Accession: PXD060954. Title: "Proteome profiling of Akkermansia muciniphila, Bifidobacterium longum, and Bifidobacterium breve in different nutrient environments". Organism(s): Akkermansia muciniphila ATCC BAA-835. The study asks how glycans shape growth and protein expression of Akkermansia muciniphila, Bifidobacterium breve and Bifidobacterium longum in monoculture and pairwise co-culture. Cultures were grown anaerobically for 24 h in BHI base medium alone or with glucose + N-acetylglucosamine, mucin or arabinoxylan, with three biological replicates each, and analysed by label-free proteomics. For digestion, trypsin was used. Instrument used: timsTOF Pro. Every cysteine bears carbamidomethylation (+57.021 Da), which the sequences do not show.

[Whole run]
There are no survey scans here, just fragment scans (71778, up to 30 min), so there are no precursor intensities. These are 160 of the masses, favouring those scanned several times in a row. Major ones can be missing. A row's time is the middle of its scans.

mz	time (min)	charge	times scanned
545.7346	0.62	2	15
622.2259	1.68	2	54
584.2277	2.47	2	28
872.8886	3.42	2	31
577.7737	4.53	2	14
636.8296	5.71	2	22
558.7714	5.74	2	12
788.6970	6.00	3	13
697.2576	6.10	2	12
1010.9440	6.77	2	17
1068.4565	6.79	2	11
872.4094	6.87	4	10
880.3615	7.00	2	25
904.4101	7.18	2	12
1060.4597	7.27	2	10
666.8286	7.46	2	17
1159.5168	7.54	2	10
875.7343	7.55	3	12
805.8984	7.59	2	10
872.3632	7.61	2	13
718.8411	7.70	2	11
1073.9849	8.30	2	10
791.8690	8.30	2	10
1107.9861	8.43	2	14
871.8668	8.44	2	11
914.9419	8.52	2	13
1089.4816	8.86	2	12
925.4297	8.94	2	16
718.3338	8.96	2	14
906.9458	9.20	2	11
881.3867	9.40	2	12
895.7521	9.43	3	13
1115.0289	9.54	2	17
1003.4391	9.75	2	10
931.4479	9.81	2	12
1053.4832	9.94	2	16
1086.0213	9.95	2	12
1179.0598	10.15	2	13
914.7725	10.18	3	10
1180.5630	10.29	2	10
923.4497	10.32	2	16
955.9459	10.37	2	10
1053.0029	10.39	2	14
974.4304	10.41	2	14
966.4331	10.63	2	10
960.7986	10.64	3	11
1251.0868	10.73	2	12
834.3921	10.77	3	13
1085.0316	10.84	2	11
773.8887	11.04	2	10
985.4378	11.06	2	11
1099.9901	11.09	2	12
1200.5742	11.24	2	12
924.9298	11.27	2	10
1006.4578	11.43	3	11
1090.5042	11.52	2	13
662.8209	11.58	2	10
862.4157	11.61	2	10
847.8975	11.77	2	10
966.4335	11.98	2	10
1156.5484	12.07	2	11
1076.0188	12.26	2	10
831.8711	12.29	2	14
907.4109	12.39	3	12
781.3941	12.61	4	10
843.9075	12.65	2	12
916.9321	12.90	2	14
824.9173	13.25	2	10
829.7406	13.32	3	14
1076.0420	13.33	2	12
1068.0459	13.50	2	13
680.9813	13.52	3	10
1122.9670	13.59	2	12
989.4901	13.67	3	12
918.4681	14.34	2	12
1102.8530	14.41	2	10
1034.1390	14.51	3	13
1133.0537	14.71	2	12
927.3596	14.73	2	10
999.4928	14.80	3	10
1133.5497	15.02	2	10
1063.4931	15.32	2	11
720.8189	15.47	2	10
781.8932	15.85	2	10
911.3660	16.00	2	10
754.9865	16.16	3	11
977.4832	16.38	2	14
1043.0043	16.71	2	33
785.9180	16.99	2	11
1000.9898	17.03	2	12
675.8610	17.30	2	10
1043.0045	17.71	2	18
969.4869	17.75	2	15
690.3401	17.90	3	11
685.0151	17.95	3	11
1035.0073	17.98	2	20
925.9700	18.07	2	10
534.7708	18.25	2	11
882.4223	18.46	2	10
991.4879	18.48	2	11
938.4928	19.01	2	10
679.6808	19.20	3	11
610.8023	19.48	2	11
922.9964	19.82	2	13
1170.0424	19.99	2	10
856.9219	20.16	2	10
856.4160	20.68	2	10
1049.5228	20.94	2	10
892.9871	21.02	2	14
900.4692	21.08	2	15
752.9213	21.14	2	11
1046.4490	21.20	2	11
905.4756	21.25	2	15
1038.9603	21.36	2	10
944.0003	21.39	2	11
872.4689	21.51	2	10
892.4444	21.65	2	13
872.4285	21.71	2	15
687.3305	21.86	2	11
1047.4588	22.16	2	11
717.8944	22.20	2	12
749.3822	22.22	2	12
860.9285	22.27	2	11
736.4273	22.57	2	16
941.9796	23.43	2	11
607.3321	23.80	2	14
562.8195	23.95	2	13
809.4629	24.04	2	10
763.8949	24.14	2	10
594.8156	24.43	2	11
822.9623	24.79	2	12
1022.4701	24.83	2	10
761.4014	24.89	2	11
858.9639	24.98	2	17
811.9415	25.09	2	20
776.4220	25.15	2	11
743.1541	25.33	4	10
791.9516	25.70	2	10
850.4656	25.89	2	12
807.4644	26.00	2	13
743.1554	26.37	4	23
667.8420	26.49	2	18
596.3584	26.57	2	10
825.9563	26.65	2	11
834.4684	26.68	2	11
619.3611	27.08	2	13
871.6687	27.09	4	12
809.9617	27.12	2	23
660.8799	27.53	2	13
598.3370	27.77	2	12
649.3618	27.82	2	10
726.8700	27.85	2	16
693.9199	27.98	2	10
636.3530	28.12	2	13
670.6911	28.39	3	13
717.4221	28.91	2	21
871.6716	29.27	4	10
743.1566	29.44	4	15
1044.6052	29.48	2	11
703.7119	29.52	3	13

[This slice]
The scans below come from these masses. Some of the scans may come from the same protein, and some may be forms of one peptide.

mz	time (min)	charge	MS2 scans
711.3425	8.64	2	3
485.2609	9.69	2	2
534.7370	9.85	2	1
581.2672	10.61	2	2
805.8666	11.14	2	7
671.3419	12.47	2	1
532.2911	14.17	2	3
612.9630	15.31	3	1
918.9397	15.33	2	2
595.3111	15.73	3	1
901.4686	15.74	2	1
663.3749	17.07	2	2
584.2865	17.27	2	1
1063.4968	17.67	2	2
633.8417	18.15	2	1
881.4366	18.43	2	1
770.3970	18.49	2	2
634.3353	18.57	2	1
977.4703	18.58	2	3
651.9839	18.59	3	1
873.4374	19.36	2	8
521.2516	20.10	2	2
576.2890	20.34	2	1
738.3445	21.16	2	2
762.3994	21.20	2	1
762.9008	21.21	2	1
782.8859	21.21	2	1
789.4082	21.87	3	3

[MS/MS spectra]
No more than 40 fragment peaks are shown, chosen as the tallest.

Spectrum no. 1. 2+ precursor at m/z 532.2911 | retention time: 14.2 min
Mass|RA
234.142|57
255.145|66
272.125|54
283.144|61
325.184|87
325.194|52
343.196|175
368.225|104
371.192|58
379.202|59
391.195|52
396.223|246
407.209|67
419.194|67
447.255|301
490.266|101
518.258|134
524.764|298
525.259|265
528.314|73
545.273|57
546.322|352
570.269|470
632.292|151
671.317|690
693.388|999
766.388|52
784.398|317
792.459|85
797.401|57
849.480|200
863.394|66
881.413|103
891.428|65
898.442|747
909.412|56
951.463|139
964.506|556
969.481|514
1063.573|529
Potential peptides:
1. VN[Deamidated]GVFVGGVSK | 0.99
Protein: Putative lipoprotein (Amuc_2001, B2UP41)
Annotation:
234.142: y2
272.125: b3
343.196: a4
371.192: b4
419.194: internal N[Deamidated]GVF
447.255: y5
490.266: a5
518.258: b5
528.314: y6-H2O
546.322: y6
693.388: y7
792.459: y8
849.480: y9
964.506: y10
1063.573: prec

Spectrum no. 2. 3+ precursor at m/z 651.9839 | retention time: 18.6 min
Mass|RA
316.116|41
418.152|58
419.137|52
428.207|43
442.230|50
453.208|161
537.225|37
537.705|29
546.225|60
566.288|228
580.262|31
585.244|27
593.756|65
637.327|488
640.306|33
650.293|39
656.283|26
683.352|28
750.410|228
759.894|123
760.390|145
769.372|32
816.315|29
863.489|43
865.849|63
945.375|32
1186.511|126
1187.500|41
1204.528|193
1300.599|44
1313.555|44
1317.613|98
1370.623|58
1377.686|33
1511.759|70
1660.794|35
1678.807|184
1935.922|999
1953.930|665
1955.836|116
Potential peptides:
1. QFCPDKGEELIALYDR | 0.90
Protein: Putative lipoprotein (Amuc_2001, B2UP41)
Annotation:
316.116: internal GEE
418.152: b3-H2O
419.137: b3-NH3
453.208: y3
537.225: b9-H2O++
537.705: b9-NH3++
546.225: b9++
566.288: y4
593.756: b10-H2O++
637.327: y5
650.293: b11-H2O++
656.283: internal PDKGEE
750.410: y6
759.894: y13++
760.390: y13++ M+1
863.489: y7
945.375: b8-NH3
1186.511: b10-H2O
1187.500: b10-NH3
1204.528: b10
1300.599: b11-NH3
1317.613: b11
1370.623: b12-H2O
1660.794: y14-H2O
1678.807: y14
1953.930: prec

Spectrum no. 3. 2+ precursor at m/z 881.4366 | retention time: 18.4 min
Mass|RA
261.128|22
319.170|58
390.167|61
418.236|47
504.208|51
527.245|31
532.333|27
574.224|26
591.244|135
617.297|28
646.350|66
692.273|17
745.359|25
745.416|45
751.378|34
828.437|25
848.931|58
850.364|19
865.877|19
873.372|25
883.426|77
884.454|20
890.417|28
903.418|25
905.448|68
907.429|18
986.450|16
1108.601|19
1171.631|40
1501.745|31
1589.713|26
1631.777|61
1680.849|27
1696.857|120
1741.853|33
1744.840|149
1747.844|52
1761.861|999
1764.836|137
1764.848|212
Potential peptides:
1. M[Oxidation]LENSPTEVVDIVGSR | 0.99
Protein: Putative lipoprotein (Amuc_2001, B2UP41)
Annotation:
261.128: b2
319.170: y3
390.167: b3
418.236: y4
504.208: b4
527.245: b5-CH4SO
574.224: b5-NH3
591.244: b5
646.350: y6
745.416: y7
751.378: y14++
1171.631: y11
1501.745: y14
1761.861: prec

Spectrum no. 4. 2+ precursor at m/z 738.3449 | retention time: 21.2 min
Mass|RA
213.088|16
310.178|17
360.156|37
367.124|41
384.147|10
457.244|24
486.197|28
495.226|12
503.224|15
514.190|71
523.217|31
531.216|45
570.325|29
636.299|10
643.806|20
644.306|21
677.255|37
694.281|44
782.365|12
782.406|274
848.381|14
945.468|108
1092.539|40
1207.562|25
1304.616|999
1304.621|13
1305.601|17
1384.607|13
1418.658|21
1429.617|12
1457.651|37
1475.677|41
Potential peptides:
1. GNPDFYPDIFYK | 0.99
Protein: Putative lipoprotein (Amuc_2001, B2UP41)
Annotation:
310.178: y2
360.156: internal PDF
367.124: b4-NH3
384.147: b4
457.244: y3
503.224: a5
514.190: b5-NH3
523.217: internal PDFY
531.216: b5
570.325: y4
636.299: internal PDIFY
643.806: y10-H2O++
644.306: y10-NH3++
677.255: b6-NH3
694.281: b6
782.406: y6
945.468: y7
1092.539: y8
1207.562: y9
1304.621: y10
1418.658: y11
1475.677: prec

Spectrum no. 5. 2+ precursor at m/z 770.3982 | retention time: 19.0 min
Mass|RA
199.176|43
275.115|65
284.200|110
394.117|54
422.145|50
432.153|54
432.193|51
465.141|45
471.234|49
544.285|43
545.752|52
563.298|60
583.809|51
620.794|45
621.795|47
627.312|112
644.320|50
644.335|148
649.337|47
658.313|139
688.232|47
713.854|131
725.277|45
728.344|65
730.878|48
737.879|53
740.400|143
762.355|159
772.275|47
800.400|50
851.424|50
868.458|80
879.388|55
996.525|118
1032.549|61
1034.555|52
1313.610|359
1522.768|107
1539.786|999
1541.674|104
Potential peptides:
1. IIGMEQQIM[Oxidation]GLYK | 0.99
Protein: Putative lipoprotein (Amuc_2001, B2UP41)
Annotation:
284.200: b3
544.285: b5
627.312: y5
713.854: y12++
740.400: y6
800.400: b7
851.424: y7-NH3
868.458: y7
996.525: y8
1313.610: y11
1539.786: prec

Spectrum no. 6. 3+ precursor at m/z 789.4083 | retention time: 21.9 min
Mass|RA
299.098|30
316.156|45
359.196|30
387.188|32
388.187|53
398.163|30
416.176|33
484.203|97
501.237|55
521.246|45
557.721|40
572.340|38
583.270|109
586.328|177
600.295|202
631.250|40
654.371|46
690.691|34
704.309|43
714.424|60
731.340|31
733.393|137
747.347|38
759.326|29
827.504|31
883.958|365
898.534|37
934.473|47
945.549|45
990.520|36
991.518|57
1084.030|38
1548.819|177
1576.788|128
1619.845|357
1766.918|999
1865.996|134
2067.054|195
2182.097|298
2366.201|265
Potential peptides:
1. ALDSNVFANEYMLALKPNVTR | 0.85
2. ALDSNVFTNDFMLALKPNVTR | 0.10
Another sequence also explains some of the peaks.
Protein: Putative lipoprotein (Amuc_2001, B2UP41)
Annotation (first sequence):
387.188: b4
416.176: internal DSNV
484.203: b5-NH3
501.237: b5
583.270: b6-NH3
586.328: y5
600.295: b6
714.424: y6
827.504: y7
883.958: y15++
898.534: y8
990.520: y17++
1548.819: y13
1619.845: y14
1766.918: y15
1865.996: y16
2067.054: y18
2182.097: y19
2366.201: prec

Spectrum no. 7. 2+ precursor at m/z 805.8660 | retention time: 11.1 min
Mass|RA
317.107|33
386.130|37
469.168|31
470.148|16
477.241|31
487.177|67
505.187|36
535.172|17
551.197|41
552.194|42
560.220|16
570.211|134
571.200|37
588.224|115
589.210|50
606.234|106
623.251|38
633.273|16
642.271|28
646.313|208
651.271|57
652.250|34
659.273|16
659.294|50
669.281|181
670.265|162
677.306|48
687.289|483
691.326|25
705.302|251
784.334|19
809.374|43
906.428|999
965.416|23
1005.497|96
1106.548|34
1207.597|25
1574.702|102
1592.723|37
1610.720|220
Potential peptides:
1. DNSSTTVPYPEGSTR | 0.99
Protein: Putative lipoprotein (Amuc_2001, B2UP41)
Annotation:
317.107: b3
386.130: b4-H2O
487.177: b5-H2O
505.187: b5
588.224: b6-H2O
589.210: b6-NH3
606.234: b6
646.313: y6
677.306: a7
687.289: b7-H2O
691.326: y13++
705.302: b7
809.374: y7
906.428: y8
965.416: b9
1005.497: y9
1106.548: y10
1207.597: y11
1610.720: prec

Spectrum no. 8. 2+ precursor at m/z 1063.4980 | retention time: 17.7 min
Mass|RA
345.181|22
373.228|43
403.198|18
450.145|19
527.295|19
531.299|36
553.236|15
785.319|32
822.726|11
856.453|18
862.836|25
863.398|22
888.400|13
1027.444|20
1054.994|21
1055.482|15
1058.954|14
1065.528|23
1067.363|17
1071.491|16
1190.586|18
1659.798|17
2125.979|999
Potential peptides:
1. TGMLKPIDQELDDYTCAR | 0.60
Protein: Putative lipoprotein (Amuc_2001, B2UP41), if the peptide is right
Annotation:
403.198: b4
531.299: b5
785.319: y6
856.453: b8
1054.994: prec-NH3++
2125.979: prec

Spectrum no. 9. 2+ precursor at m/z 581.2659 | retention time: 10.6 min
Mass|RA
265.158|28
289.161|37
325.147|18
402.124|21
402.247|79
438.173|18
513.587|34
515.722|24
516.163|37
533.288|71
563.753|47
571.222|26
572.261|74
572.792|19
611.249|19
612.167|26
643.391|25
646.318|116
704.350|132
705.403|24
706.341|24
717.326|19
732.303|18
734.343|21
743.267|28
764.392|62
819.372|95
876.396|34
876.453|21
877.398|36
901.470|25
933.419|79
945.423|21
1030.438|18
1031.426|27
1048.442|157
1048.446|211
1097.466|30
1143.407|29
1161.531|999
Potential peptides:
1. IN[Deamidated]GGDGNMIGGR | 0.99
Protein: Putative lipoprotein (Amuc_2001, B2UP41)
Annotation:
289.161: y3
325.147: b4-H2O
402.247: y4
515.722: y11-H2O++
533.288: y5
572.261: prec-H2O++
704.350: y7
743.267: b8-NH3
819.372: y8
876.396: y9
877.398: y9 M+1
933.419: y10
1030.438: y11-H2O
1031.426: y11-NH3
1048.446: y11
1161.531: prec

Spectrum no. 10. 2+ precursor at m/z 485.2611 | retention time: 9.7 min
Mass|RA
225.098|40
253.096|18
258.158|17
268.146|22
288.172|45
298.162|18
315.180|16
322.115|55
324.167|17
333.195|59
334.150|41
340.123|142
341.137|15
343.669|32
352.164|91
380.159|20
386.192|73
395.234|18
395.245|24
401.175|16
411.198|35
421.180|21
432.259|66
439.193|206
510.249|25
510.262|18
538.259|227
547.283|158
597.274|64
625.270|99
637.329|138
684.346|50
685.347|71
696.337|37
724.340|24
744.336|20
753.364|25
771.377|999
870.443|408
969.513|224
Potential peptides:
1. VVSHDVWK | 0.99
Protein: Putative lipoprotein (Amuc_2001, B2UP41)
Annotation:
225.098: internal SH
315.180: y2-H2O
322.115: internal SHD-H2O
324.167: internal VSH
333.195: y2
340.123: internal SHD
352.164: internal HDV
386.192: y6++
432.259: y3
439.193: internal VSHD
510.262: a5
538.259: b5
547.283: y4
637.329: b6
684.346: y5
753.364: y6-H2O
771.377: y6
870.443: y7
969.513: prec

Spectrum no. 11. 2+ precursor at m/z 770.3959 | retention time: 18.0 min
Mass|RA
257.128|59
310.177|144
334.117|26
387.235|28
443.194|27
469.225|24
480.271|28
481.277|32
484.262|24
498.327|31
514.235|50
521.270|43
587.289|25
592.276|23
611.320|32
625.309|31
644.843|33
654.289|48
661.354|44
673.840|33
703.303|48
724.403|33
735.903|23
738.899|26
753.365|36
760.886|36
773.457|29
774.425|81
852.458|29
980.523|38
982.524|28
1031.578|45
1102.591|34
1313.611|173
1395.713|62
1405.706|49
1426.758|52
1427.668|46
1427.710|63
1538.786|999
Potential peptides:
1. IIGM[Oxidation]EQQIMGLYK | 0.99
Protein: Putative lipoprotein (Amuc_2001, B2UP41)
Annotation:
310.177: y2
611.320: y5
724.403: y6
852.458: y7
980.523: y8
1313.611: y11

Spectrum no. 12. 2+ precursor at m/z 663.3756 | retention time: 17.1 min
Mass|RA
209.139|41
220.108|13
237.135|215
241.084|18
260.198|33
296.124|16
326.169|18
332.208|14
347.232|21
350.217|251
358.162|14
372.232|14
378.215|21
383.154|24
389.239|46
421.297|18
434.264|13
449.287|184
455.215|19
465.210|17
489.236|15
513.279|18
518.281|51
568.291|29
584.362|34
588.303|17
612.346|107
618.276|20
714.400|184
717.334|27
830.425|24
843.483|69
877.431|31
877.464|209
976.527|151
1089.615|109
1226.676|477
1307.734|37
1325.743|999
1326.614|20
Potential peptides:
1. VHLVYPVEELK | 0.99
Protein: Putative lipoprotein (Amuc_2001, B2UP41)
Annotation:
209.139: a2
237.135: b2
260.198: y2
326.169: internal PVE
332.208: b3-H2O
350.217: b3
358.162: internal VEE
389.239: y3
449.287: b4
455.215: internal PVEE
489.236: internal YPVE
513.279: internal HLVY
518.281: y4
612.346: b5
714.400: y6
877.464: y7
976.527: y8
1089.615: y9
1226.676: y10
1325.743: prec

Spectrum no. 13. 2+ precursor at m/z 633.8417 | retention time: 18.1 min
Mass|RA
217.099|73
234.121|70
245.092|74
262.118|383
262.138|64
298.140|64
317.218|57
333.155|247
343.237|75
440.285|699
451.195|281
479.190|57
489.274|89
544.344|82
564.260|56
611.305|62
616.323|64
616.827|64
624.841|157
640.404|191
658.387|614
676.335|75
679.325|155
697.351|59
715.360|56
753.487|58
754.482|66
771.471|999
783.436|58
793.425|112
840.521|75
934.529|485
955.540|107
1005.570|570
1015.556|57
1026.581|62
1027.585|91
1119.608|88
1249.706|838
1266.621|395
Potential peptides:
1. FNAYLNNGILK | 0.99
Protein: Putative lipoprotein (Amuc_2001, B2UP41)
Annotation:
234.121: a2
245.092: b2-NH3
262.118: b2
333.155: b3
479.190: b4-NH3
544.344: y5
624.841: prec-H2O++
658.387: y6
771.471: y7
934.529: y8
1005.570: y9
1119.608: y10
Another precursor seems to contribute: QIADSLSIPPVK [z=2] - y4 440.285, y6 640.404, b7 715.360, y7 753.487, y8 840.521, y9 955.540, y10 1026.581

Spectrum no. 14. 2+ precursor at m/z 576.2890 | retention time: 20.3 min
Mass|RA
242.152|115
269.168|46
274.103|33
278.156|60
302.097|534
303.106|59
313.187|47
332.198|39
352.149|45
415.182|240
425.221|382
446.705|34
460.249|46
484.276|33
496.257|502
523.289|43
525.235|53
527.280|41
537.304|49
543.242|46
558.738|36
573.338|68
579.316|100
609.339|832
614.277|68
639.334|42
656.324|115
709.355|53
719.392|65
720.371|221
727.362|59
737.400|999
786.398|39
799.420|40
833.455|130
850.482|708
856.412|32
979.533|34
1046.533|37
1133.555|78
Potential peptides:
1. DGELQLAFMK | 0.99
Protein: Putative lipoprotein (Amuc_2001, B2UP41)
Annotation:
242.152: internal LQ
274.103: a3
278.156: y2
302.097: b3
313.187: internal QLA
332.198: internal LAF
415.182: b4
425.221: y3
484.276: internal ELQL
496.257: y4
525.235: b5-H2O
543.242: b5
609.339: y5
656.324: b6
709.355: b7-H2O
720.371: y6-NH3
727.362: b7
737.400: y6
833.455: y7-NH3
850.482: y7
856.412: b8-H2O
979.533: y8

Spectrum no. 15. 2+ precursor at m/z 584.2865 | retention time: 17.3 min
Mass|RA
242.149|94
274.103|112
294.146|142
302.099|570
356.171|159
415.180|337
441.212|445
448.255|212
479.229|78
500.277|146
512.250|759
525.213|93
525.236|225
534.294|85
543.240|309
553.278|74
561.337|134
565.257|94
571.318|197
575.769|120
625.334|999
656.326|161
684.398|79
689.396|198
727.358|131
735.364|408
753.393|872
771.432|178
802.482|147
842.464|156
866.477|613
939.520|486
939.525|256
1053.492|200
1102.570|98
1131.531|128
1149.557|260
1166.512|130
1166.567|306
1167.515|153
Against scan 14, the neutral mass is about 16.00 Da heavier. Recurring here: that scan's b3, b4, b5, b6 and b7. Moved by the same mass: scan 14's y2 to 294.146, y3 to 441.212, y4 to 512.250, y5 to 625.334, y6 to 753.393.
Potential peptides:
1. DGELQLAFM[Oxidation]K | 0.99
Protein: Putative lipoprotein (Amuc_2001, B2UP41)
Annotation:
242.149: internal LQ
274.103: a3
294.146: y2
302.099: b3
415.180: b4
441.212: y3
448.255: y4-CH4SO
479.229: internal LAFM[Oxidation]
512.250: y4
543.240: b5
561.337: y5-CH4SO
575.769: prec-NH3++
625.334: y5
656.326: b6
689.396: y6-CH4SO
727.358: b7
753.393: y6
802.482: y7-CH4SO
866.477: y7

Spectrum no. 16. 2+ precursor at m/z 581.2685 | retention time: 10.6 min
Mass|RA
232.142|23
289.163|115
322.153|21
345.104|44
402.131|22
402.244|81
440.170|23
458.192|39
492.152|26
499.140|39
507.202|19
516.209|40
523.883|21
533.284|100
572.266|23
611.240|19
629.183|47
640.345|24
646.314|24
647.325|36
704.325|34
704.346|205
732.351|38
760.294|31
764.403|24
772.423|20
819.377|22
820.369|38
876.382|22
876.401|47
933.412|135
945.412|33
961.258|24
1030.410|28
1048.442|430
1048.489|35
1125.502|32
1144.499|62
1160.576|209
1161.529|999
The same precursor as scan 9 and at about the same time. The peaks in common include scan 9's y3, y4, y5, y7, y8, y9, y10 and y11.
Potential peptides:
1. IN[Deamidated]GGDGNMIGGR | 0.99
Protein: Putative lipoprotein (Amuc_2001, B2UP41)
Annotation:
232.142: y2
289.163: y3
345.104: internal N[Deamidated]GGD
402.244: y4
440.170: b5-H2O
458.192: b5
516.209: y11-NH3++
533.284: y5
572.266: prec-H2O++
611.240: b7-H2O
647.325: y6
704.346: y7
760.294: b8
819.377: y8
876.401: y9
933.412: y10
1048.442: y11
1161.529: prec

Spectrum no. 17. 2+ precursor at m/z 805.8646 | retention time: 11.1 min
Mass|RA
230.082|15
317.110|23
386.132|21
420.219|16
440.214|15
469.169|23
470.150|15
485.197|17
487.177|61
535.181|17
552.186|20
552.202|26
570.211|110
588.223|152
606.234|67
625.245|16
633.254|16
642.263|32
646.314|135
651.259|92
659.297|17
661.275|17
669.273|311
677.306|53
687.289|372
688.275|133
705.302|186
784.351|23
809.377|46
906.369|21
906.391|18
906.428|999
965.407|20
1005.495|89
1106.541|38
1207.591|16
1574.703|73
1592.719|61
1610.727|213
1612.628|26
Same precursor as scan 7 and at about the same time. The peaks in common include scan 7's b6, b7, y6, y7, y8, y9, y10 and y11.
Potential peptides:
1. DNSSTTVPYPEGSTR | 0.99
Protein: Putative lipoprotein (Amuc_2001, B2UP41)
Annotation:
317.110: b3
386.132: b4-H2O
420.219: y4
487.177: b5-H2O
588.223: b6-H2O
606.234: b6
646.314: y6
677.306: a7
687.289: b7-H2O
688.275: b7-NH3
705.302: b7
784.351: b8-H2O
809.377: y7
906.428: y8
1005.495: y9
1106.541: y10
1207.591: y11
1610.727: prec

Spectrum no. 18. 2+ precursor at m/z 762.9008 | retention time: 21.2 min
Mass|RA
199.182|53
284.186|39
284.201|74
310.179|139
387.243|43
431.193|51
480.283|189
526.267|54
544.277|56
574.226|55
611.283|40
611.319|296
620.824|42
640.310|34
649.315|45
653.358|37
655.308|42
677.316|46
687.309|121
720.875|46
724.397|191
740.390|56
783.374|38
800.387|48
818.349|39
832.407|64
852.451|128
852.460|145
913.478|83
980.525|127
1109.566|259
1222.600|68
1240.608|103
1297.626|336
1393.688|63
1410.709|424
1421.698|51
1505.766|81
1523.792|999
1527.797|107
Potential peptides:
1. IIGMEQQIMGLYK at M+1 | 0.99
Protein: Putative lipoprotein (Amuc_2001, B2UP41)
Annotation:
199.182: a2
284.201: b3
310.179: y2
431.193: internal IGME
480.283: y4
526.267: b5-H2O
544.277: b5
611.319: y5
640.310: y11-H2O++
649.315: y11++
655.308: b6-NH3
724.397: y6
783.374: b7-NH3
800.387: b7
852.460: y7
913.478: b8
980.525: y8
1109.566: y9
1222.600: y10-H2O
1240.608: y10
1297.626: y11
1393.688: y12-NH3
1410.709: y12
1523.792: prec

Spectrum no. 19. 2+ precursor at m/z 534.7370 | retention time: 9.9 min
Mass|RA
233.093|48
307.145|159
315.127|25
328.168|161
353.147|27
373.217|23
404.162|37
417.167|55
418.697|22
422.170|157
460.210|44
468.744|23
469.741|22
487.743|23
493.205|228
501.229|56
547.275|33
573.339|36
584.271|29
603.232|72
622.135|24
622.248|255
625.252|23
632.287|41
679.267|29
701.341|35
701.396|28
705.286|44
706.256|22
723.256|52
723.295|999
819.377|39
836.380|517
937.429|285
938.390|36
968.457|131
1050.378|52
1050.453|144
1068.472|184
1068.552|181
Potential peptides:
1. MTITEADCK | 0.99
Protein: Putative lipoprotein (Amuc_2001, B2UP41)
Annotation:
233.093: b2
307.145: y2
328.168: b3-H2O
353.147: y6-H2O++
404.162: y3-H2O
418.697: y7++
422.170: y3
460.210: y8-H2O++
493.205: y4
622.248: y5
705.286: y6-H2O
723.295: y6
836.380: y7
937.429: y8
1068.472: prec

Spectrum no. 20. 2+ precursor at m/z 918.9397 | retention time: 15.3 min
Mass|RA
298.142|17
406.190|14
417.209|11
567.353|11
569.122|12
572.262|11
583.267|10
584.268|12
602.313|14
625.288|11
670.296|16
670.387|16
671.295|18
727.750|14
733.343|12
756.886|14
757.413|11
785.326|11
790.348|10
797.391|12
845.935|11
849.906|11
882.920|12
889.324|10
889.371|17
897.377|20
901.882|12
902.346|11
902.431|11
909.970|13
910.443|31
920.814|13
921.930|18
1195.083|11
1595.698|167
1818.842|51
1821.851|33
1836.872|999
Potential peptides:
1. LKPIDQELDDYTCAR | 0.85
Protein: Putative lipoprotein (Amuc_2001, B2UP41)
Annotation:
406.190: y3
567.353: b5
670.296: y5
785.326: y6
910.443: prec-NH3++
1595.698: y13
1836.872: prec

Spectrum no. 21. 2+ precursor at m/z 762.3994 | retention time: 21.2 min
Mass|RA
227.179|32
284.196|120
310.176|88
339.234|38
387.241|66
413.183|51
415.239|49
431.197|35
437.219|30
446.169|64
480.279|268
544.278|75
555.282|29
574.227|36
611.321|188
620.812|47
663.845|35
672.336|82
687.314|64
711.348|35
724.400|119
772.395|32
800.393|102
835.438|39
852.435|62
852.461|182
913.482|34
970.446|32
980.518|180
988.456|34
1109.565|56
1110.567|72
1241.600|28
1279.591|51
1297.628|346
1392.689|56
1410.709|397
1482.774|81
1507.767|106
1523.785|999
Against scan 11, this peptide measures about 15.99 Da lighter. Shared peaks include that scan's y2, y5, y6, y7 and y8. Shifted by that mass: scan 11's y11 to 1297.628.
Potential peptides:
1. IIGMEQQIMGLYK | 0.99
Protein: Putative lipoprotein (Amuc_2001, B2UP41)
Annotation:
227.179: b2
284.196: b3
310.176: y2
387.241: a4
415.239: b4
431.197: internal IGME
446.169: internal GMEQ
480.279: y4
544.278: b5
555.282: y9++
611.321: y5
620.812: y10++
672.336: b6
724.400: y6
772.395: a7
800.393: b7
835.438: y7-NH3
852.461: y7
913.482: b8
980.518: y8
1109.565: y9
1110.567: y9 M+1
1297.628: y11
1392.689: y12-H2O
1410.709: y12
1523.785: prec

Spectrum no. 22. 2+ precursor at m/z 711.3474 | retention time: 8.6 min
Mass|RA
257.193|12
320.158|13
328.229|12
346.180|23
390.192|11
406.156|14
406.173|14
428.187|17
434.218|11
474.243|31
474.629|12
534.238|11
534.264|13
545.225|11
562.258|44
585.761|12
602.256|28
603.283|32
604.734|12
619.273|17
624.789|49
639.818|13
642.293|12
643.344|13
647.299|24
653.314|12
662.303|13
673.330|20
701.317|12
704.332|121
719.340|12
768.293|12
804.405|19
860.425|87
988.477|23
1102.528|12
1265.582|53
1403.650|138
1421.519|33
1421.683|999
Potential peptides:
1. GVYNQGVTEQGNR | 0.90
Protein: Putative lipoprotein (Amuc_2001, B2UP41)
Annotation:
320.158: b3
346.180: y3
406.173: internal YNQ
474.243: y4
534.264: a5
545.225: b5-NH3
562.258: b5
602.256: b6-NH3
603.283: y5
619.273: b6
624.789: y11-NH3++
701.317: b7-NH3
704.332: y6
860.425: y8
988.477: y9
1102.528: y10
1265.582: y11

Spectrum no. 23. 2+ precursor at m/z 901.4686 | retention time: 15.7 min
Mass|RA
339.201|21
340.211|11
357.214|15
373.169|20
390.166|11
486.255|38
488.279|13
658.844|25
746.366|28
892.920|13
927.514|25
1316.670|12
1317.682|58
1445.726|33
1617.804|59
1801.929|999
Potential peptides:
1. ALTAEPYEPVKDLAER | 0.90
Protein: Putative lipoprotein (Amuc_2001, B2UP41)
Annotation:
339.201: b4-H2O
357.214: b4
486.255: b5
488.279: y4
658.844: y11++
746.366: b7
927.514: y8
1316.670: y11
1445.726: y12
1617.804: y14
1801.929: prec

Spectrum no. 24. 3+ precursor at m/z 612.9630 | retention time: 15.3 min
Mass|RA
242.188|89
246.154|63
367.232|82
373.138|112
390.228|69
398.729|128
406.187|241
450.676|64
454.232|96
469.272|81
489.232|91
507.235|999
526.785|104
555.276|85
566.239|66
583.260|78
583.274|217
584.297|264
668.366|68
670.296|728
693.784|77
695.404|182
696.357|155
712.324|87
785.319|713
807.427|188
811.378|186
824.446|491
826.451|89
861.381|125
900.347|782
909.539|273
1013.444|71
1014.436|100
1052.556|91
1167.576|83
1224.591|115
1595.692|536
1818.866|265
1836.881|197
The same neutral mass as scan 20, in a different charge state and at about the same time. Recurring here: that scan's y3, y5, y6 and y13.
Potential peptides:
1. LKPIDQELDDYTCAR | 0.99
Protein: Putative lipoprotein (Amuc_2001, B2UP41)
Annotation:
242.188: b2
246.154: y2
406.187: y3
450.676: y7++
469.272: b8++
489.232: y4-H2O
507.235: y4
526.785: b9++
583.274: internal PIDQE
584.297: b10++
670.296: y5
695.404: b6
696.357: internal PIDQEL
785.319: y6
807.427: b7-NH3
824.446: b7
900.347: y7
1013.444: y8
1052.556: b9
1167.576: b10
1595.692: y13
1836.881: prec

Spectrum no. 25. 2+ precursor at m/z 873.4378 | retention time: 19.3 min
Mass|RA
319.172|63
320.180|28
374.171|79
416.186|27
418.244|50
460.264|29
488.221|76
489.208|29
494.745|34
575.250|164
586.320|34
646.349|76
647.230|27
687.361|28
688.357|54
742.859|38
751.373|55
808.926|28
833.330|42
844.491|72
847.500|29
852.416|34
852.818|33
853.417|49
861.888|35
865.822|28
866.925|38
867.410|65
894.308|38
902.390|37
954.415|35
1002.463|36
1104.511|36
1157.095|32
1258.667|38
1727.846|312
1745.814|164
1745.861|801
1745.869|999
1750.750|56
Against scan 3, the neutral mass is about 16.00 Da lighter. Recurring here: that scan's y3, y4, y6 and y14++. Shifted by that mass: that scan's b3 to 374.171, b4 to 488.221, b5 to 575.250.
Potential peptides:
1. MLENSPTEVVDIVGSR | 0.99
Protein: Putative lipoprotein (Amuc_2001, B2UP41)
Annotation:
319.172: y3
374.171: b3
418.244: y4
488.221: b4
575.250: b5
586.320: y11++
646.349: y6
742.859: y14-NH3++
751.373: y14++
844.491: y8
902.390: b8
1258.667: y12
1745.869: prec

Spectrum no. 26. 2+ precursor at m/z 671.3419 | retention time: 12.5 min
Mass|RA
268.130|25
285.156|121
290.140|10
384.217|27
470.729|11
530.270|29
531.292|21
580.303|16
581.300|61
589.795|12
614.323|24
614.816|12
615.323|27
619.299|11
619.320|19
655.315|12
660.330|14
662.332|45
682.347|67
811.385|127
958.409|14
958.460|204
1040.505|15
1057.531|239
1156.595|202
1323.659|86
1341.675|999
Potential peptides:
1. NAVVFETYKDR | 0.99
Protein: Putative lipoprotein (Amuc_2001, B2UP41)
Annotation:
268.130: b3-NH3
285.156: b3
290.140: y2
384.217: b4
470.729: y7-H2O++
531.292: b5
581.300: y4
614.323: y10++
660.330: b6
662.332: prec-H2O++
682.347: y5
811.385: y6
958.460: y7
1040.505: y8-NH3
1057.531: y8
1156.595: y9
1341.675: prec

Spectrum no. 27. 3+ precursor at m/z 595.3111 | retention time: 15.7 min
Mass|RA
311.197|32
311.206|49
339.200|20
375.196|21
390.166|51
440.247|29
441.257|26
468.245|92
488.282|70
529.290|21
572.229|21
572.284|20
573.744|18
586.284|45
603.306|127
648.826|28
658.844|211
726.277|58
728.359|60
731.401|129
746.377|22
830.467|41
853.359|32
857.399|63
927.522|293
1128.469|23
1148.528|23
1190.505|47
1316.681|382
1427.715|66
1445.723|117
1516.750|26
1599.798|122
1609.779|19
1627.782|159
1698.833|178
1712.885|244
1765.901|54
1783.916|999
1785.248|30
Compared with scan 23, this peptide measures about 18.01 Da lighter. Shared peaks include scan 23's y4, y8, y11, y11++ and y12. Moved by the same mass: that scan's b4 to 339.200, b5 to 468.245, b7 to 728.359, y14 to 1599.798.
Potential peptides:
1. ALT[Dehydrated]AEPYEPVKDLAER | 0.85
Protein: Putative lipoprotein (Amuc_2001, B2UP41)
Annotation:
311.206: a4
339.200: b4
375.196: y3
390.166: internal EPY
440.247: a5
468.245: b5
488.282: y4
586.284: y5-NH3
603.306: y5
648.826: b12++
658.844: y11++
728.359: b7
731.401: y6
830.467: y7
857.399: b8
927.522: y8
1316.681: y11
1427.715: y12-H2O
1445.723: y12
1516.750: y13
1599.798: y14
1712.885: y15
1783.916: prec

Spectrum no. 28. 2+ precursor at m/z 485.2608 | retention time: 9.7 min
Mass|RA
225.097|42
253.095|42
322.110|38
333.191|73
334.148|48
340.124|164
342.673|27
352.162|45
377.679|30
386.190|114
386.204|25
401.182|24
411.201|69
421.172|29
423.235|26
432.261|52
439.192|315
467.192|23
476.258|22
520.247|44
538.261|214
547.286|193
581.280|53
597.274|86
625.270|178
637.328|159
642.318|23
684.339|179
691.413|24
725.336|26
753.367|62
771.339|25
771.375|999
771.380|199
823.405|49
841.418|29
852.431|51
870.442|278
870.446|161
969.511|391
Same precursor as scan 10 and at about the same time. The peaks in common include that scan's b6, y2, y3, y4, y5, y6, y6++ and y7.
Potential peptides:
1. VVSHDVWK | 0.99
Protein: Putative lipoprotein (Amuc_2001, B2UP41)
Annotation:
333.191: y2
340.124: internal SHD
342.673: y5++
352.162: internal HDV
377.679: y6-NH3++
386.190: y6++
401.182: internal DVW
423.235: b4
432.261: y3
439.192: internal VSHD
476.258: prec-H2O++
520.247: b5-H2O
538.261: b5
547.286: y4
637.328: b6
684.339: y5
753.367: y6-H2O
771.380: y6
823.405: b7
852.431: y7-H2O
870.446: y7
969.511: prec

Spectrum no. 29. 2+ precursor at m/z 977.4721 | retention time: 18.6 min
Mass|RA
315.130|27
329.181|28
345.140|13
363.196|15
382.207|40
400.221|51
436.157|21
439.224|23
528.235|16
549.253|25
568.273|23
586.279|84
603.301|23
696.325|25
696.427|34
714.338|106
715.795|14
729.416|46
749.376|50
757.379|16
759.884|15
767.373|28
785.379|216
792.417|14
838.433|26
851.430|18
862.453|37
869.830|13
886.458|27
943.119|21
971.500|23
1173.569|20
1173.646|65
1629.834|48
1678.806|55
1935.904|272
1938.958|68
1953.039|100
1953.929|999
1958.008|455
Potential peptides:
1. QFCPDKGEELIALYDR | 0.60
Protein: Putative lipoprotein (Amuc_2001, B2UP41), if the peptide is right
Annotation:
436.157: b3
759.884: y13++
1678.806: y14
1953.929: prec

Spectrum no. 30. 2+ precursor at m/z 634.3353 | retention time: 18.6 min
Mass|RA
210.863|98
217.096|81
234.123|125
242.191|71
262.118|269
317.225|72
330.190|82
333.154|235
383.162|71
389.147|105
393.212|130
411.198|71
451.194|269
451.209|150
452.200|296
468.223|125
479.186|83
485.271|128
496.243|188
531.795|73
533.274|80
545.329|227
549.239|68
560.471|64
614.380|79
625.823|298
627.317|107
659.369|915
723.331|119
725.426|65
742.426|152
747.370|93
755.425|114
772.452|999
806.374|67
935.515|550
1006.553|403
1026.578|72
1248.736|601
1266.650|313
Relative to scan 13, the neutral mass is about 0.99 Da heavier. The peaks in common include scan 13's b2 and b3. Moved by the same mass: scan 13's y5 to 545.329, y6 to 659.369, y7 to 772.452, y8 to 935.515, y9 to 1006.553.
Potential peptides:
1. FNAYLNN[Deamidated]GILK | 0.90
Protein: Putative lipoprotein (Amuc_2001, B2UP41)
Annotation:
234.123: a2
262.118: b2
330.190: y6++
333.154: b3
479.186: b4-NH3
545.329: y5
625.823: prec-NH3++
659.369: y6
755.425: y7-NH3
772.452: y7
935.515: y8
1006.553: y9

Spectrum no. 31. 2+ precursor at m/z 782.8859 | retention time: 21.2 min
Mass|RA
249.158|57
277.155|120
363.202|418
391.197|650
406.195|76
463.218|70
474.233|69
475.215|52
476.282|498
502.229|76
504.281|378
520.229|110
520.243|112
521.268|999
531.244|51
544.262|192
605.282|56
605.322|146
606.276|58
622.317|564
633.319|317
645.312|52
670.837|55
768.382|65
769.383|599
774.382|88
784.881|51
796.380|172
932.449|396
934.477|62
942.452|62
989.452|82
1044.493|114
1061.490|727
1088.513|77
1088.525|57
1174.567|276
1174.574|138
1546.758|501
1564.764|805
Potential peptides:
1. GLGYIEYFTPNYK | 0.99
Protein: Putative lipoprotein (Amuc_2001, B2UP41)
Annotation:
249.158: internal YI-CO
277.155: internal YI
363.202: a4
391.197: b4
406.195: internal YIE
463.218: internal GYIE
476.282: a5
504.281: b5
521.268: y4
531.244: y8++
605.282: y5-NH3
605.322: a6
622.317: y5
633.319: b6
769.383: y6
774.382: prec-NH3++
796.380: b7
932.449: y7
1044.493: b9
1061.490: y8
1174.574: y9
1564.764: prec

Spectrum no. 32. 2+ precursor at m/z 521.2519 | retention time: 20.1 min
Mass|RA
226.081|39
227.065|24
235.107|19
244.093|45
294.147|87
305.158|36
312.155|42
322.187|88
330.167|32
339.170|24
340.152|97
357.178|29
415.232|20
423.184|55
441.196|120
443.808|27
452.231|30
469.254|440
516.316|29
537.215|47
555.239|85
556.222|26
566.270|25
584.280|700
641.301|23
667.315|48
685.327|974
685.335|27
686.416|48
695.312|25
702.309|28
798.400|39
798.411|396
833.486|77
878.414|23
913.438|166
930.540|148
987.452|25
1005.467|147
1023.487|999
Potential peptides:
1. QDLTDFFR | 0.99
Protein: Putative lipoprotein (Amuc_2001, B2UP41)
Annotation:
226.081: b2-H2O
227.065: b2-NH3
244.093: b2
305.158: y2-NH3
312.155: internal DLT-H2O
322.187: y2
330.167: internal DLT
340.152: b3-NH3
357.178: b3
441.196: b4-NH3
452.231: y3-NH3
469.254: y3
555.239: b5-H2O
556.222: b5-NH3
566.270: y4-H2O
584.280: y4
667.315: y5-H2O
685.327: y5
702.309: b6-H2O
798.411: y6
913.438: y7

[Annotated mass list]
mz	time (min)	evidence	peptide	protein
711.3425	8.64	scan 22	GVYNQGVTEQGNR	Putative lipoprotein (B2UP41)
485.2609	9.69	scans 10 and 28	VVSHDVWK	Putative lipoprotein (B2UP41)
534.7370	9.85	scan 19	MTITEADCK	Putative lipoprotein (B2UP41)
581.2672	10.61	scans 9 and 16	IN[Deamidated]GGDGNMIGGR	Putative lipoprotein (B2UP41)
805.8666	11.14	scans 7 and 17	DNSSTTVPYPEGSTR	Putative lipoprotein (B2UP41)
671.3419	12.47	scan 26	NAVVFETYKDR	Putative lipoprotein (B2UP41)
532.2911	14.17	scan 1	VN[Deamidated]GVFVGGVSK	Putative lipoprotein (B2UP41)
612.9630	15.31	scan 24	LKPIDQELDDYTCAR	Putative lipoprotein (B2UP41)
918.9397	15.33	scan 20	LKPIDQELDDYTCAR	Putative lipoprotein (B2UP41)
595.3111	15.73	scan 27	ALT[Dehydrated]AEPYEPVKDLAER	Putative lipoprotein (B2UP41)
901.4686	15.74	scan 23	ALTAEPYEPVKDLAER	Putative lipoprotein (B2UP41)
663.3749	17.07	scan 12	VHLVYPVEELK	Putative lipoprotein (B2UP41)
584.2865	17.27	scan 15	DGELQLAFM[Oxidation]K	Putative lipoprotein (B2UP41)
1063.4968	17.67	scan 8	TGMLKPIDQELDDYTCAR (uncertain)	Putative lipoprotein (B2UP41), if the peptide is right
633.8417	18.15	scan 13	FNAYLNNGILK	Putative lipoprotein (B2UP41)
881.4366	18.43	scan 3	M[Oxidation]LENSPTEVVDIVGSR	Putative lipoprotein (B2UP41)
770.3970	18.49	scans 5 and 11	IIGM[Oxidation]EQQIMGLYK	Putative lipoprotein (B2UP41)
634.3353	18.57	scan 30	FNAYLNN[Deamidated]GILK	Putative lipoprotein (B2UP41)
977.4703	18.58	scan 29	QFCPDKGEELIALYDR (uncertain)	Putative lipoprotein (B2UP41), if the peptide is right
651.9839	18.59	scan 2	QFCPDKGEELIALYDR	Putative lipoprotein (B2UP41)
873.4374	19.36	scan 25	MLENSPTEVVDIVGSR	Putative lipoprotein (B2UP41)
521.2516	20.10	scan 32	QDLTDFFR	Putative lipoprotein (B2UP41)
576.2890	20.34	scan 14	DGELQLAFMK	Putative lipoprotein (B2UP41)
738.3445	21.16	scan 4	GNPDFYPDIFYK	Putative lipoprotein (B2UP41)
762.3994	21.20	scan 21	IIGMEQQIMGLYK	Putative lipoprotein (B2UP41)
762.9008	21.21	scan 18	IIGMEQQIMGLYK at M+1	Putative lipoprotein (B2UP41)
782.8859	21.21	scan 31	GLGYIEYFTPNYK	Putative lipoprotein (B2UP41)
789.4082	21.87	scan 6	ALDSNVFANEYMLALKPNVTR	Putative lipoprotein (B2UP41)

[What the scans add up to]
- Scans 1, 2, 3, 4, 5, 6, 7, 9, 10, 11, 12, 13, 14, 15, 16, 17, 18, 19, 20, 21, 22, 23, 24, 25, 26, 27, 28, 30, 31 and 32: 19 peptides of Putative lipoprotein (Amuc_2001, B2UP41). These scans cover residues 98-118, 147-162, 228-240, 254-264, 271-326, 422-444, 489-500, 511-520, 528-535, 540-563, 599-611, 613-631 and 645-659 of its 679 residues. Scans 8 and 29 may belong here too.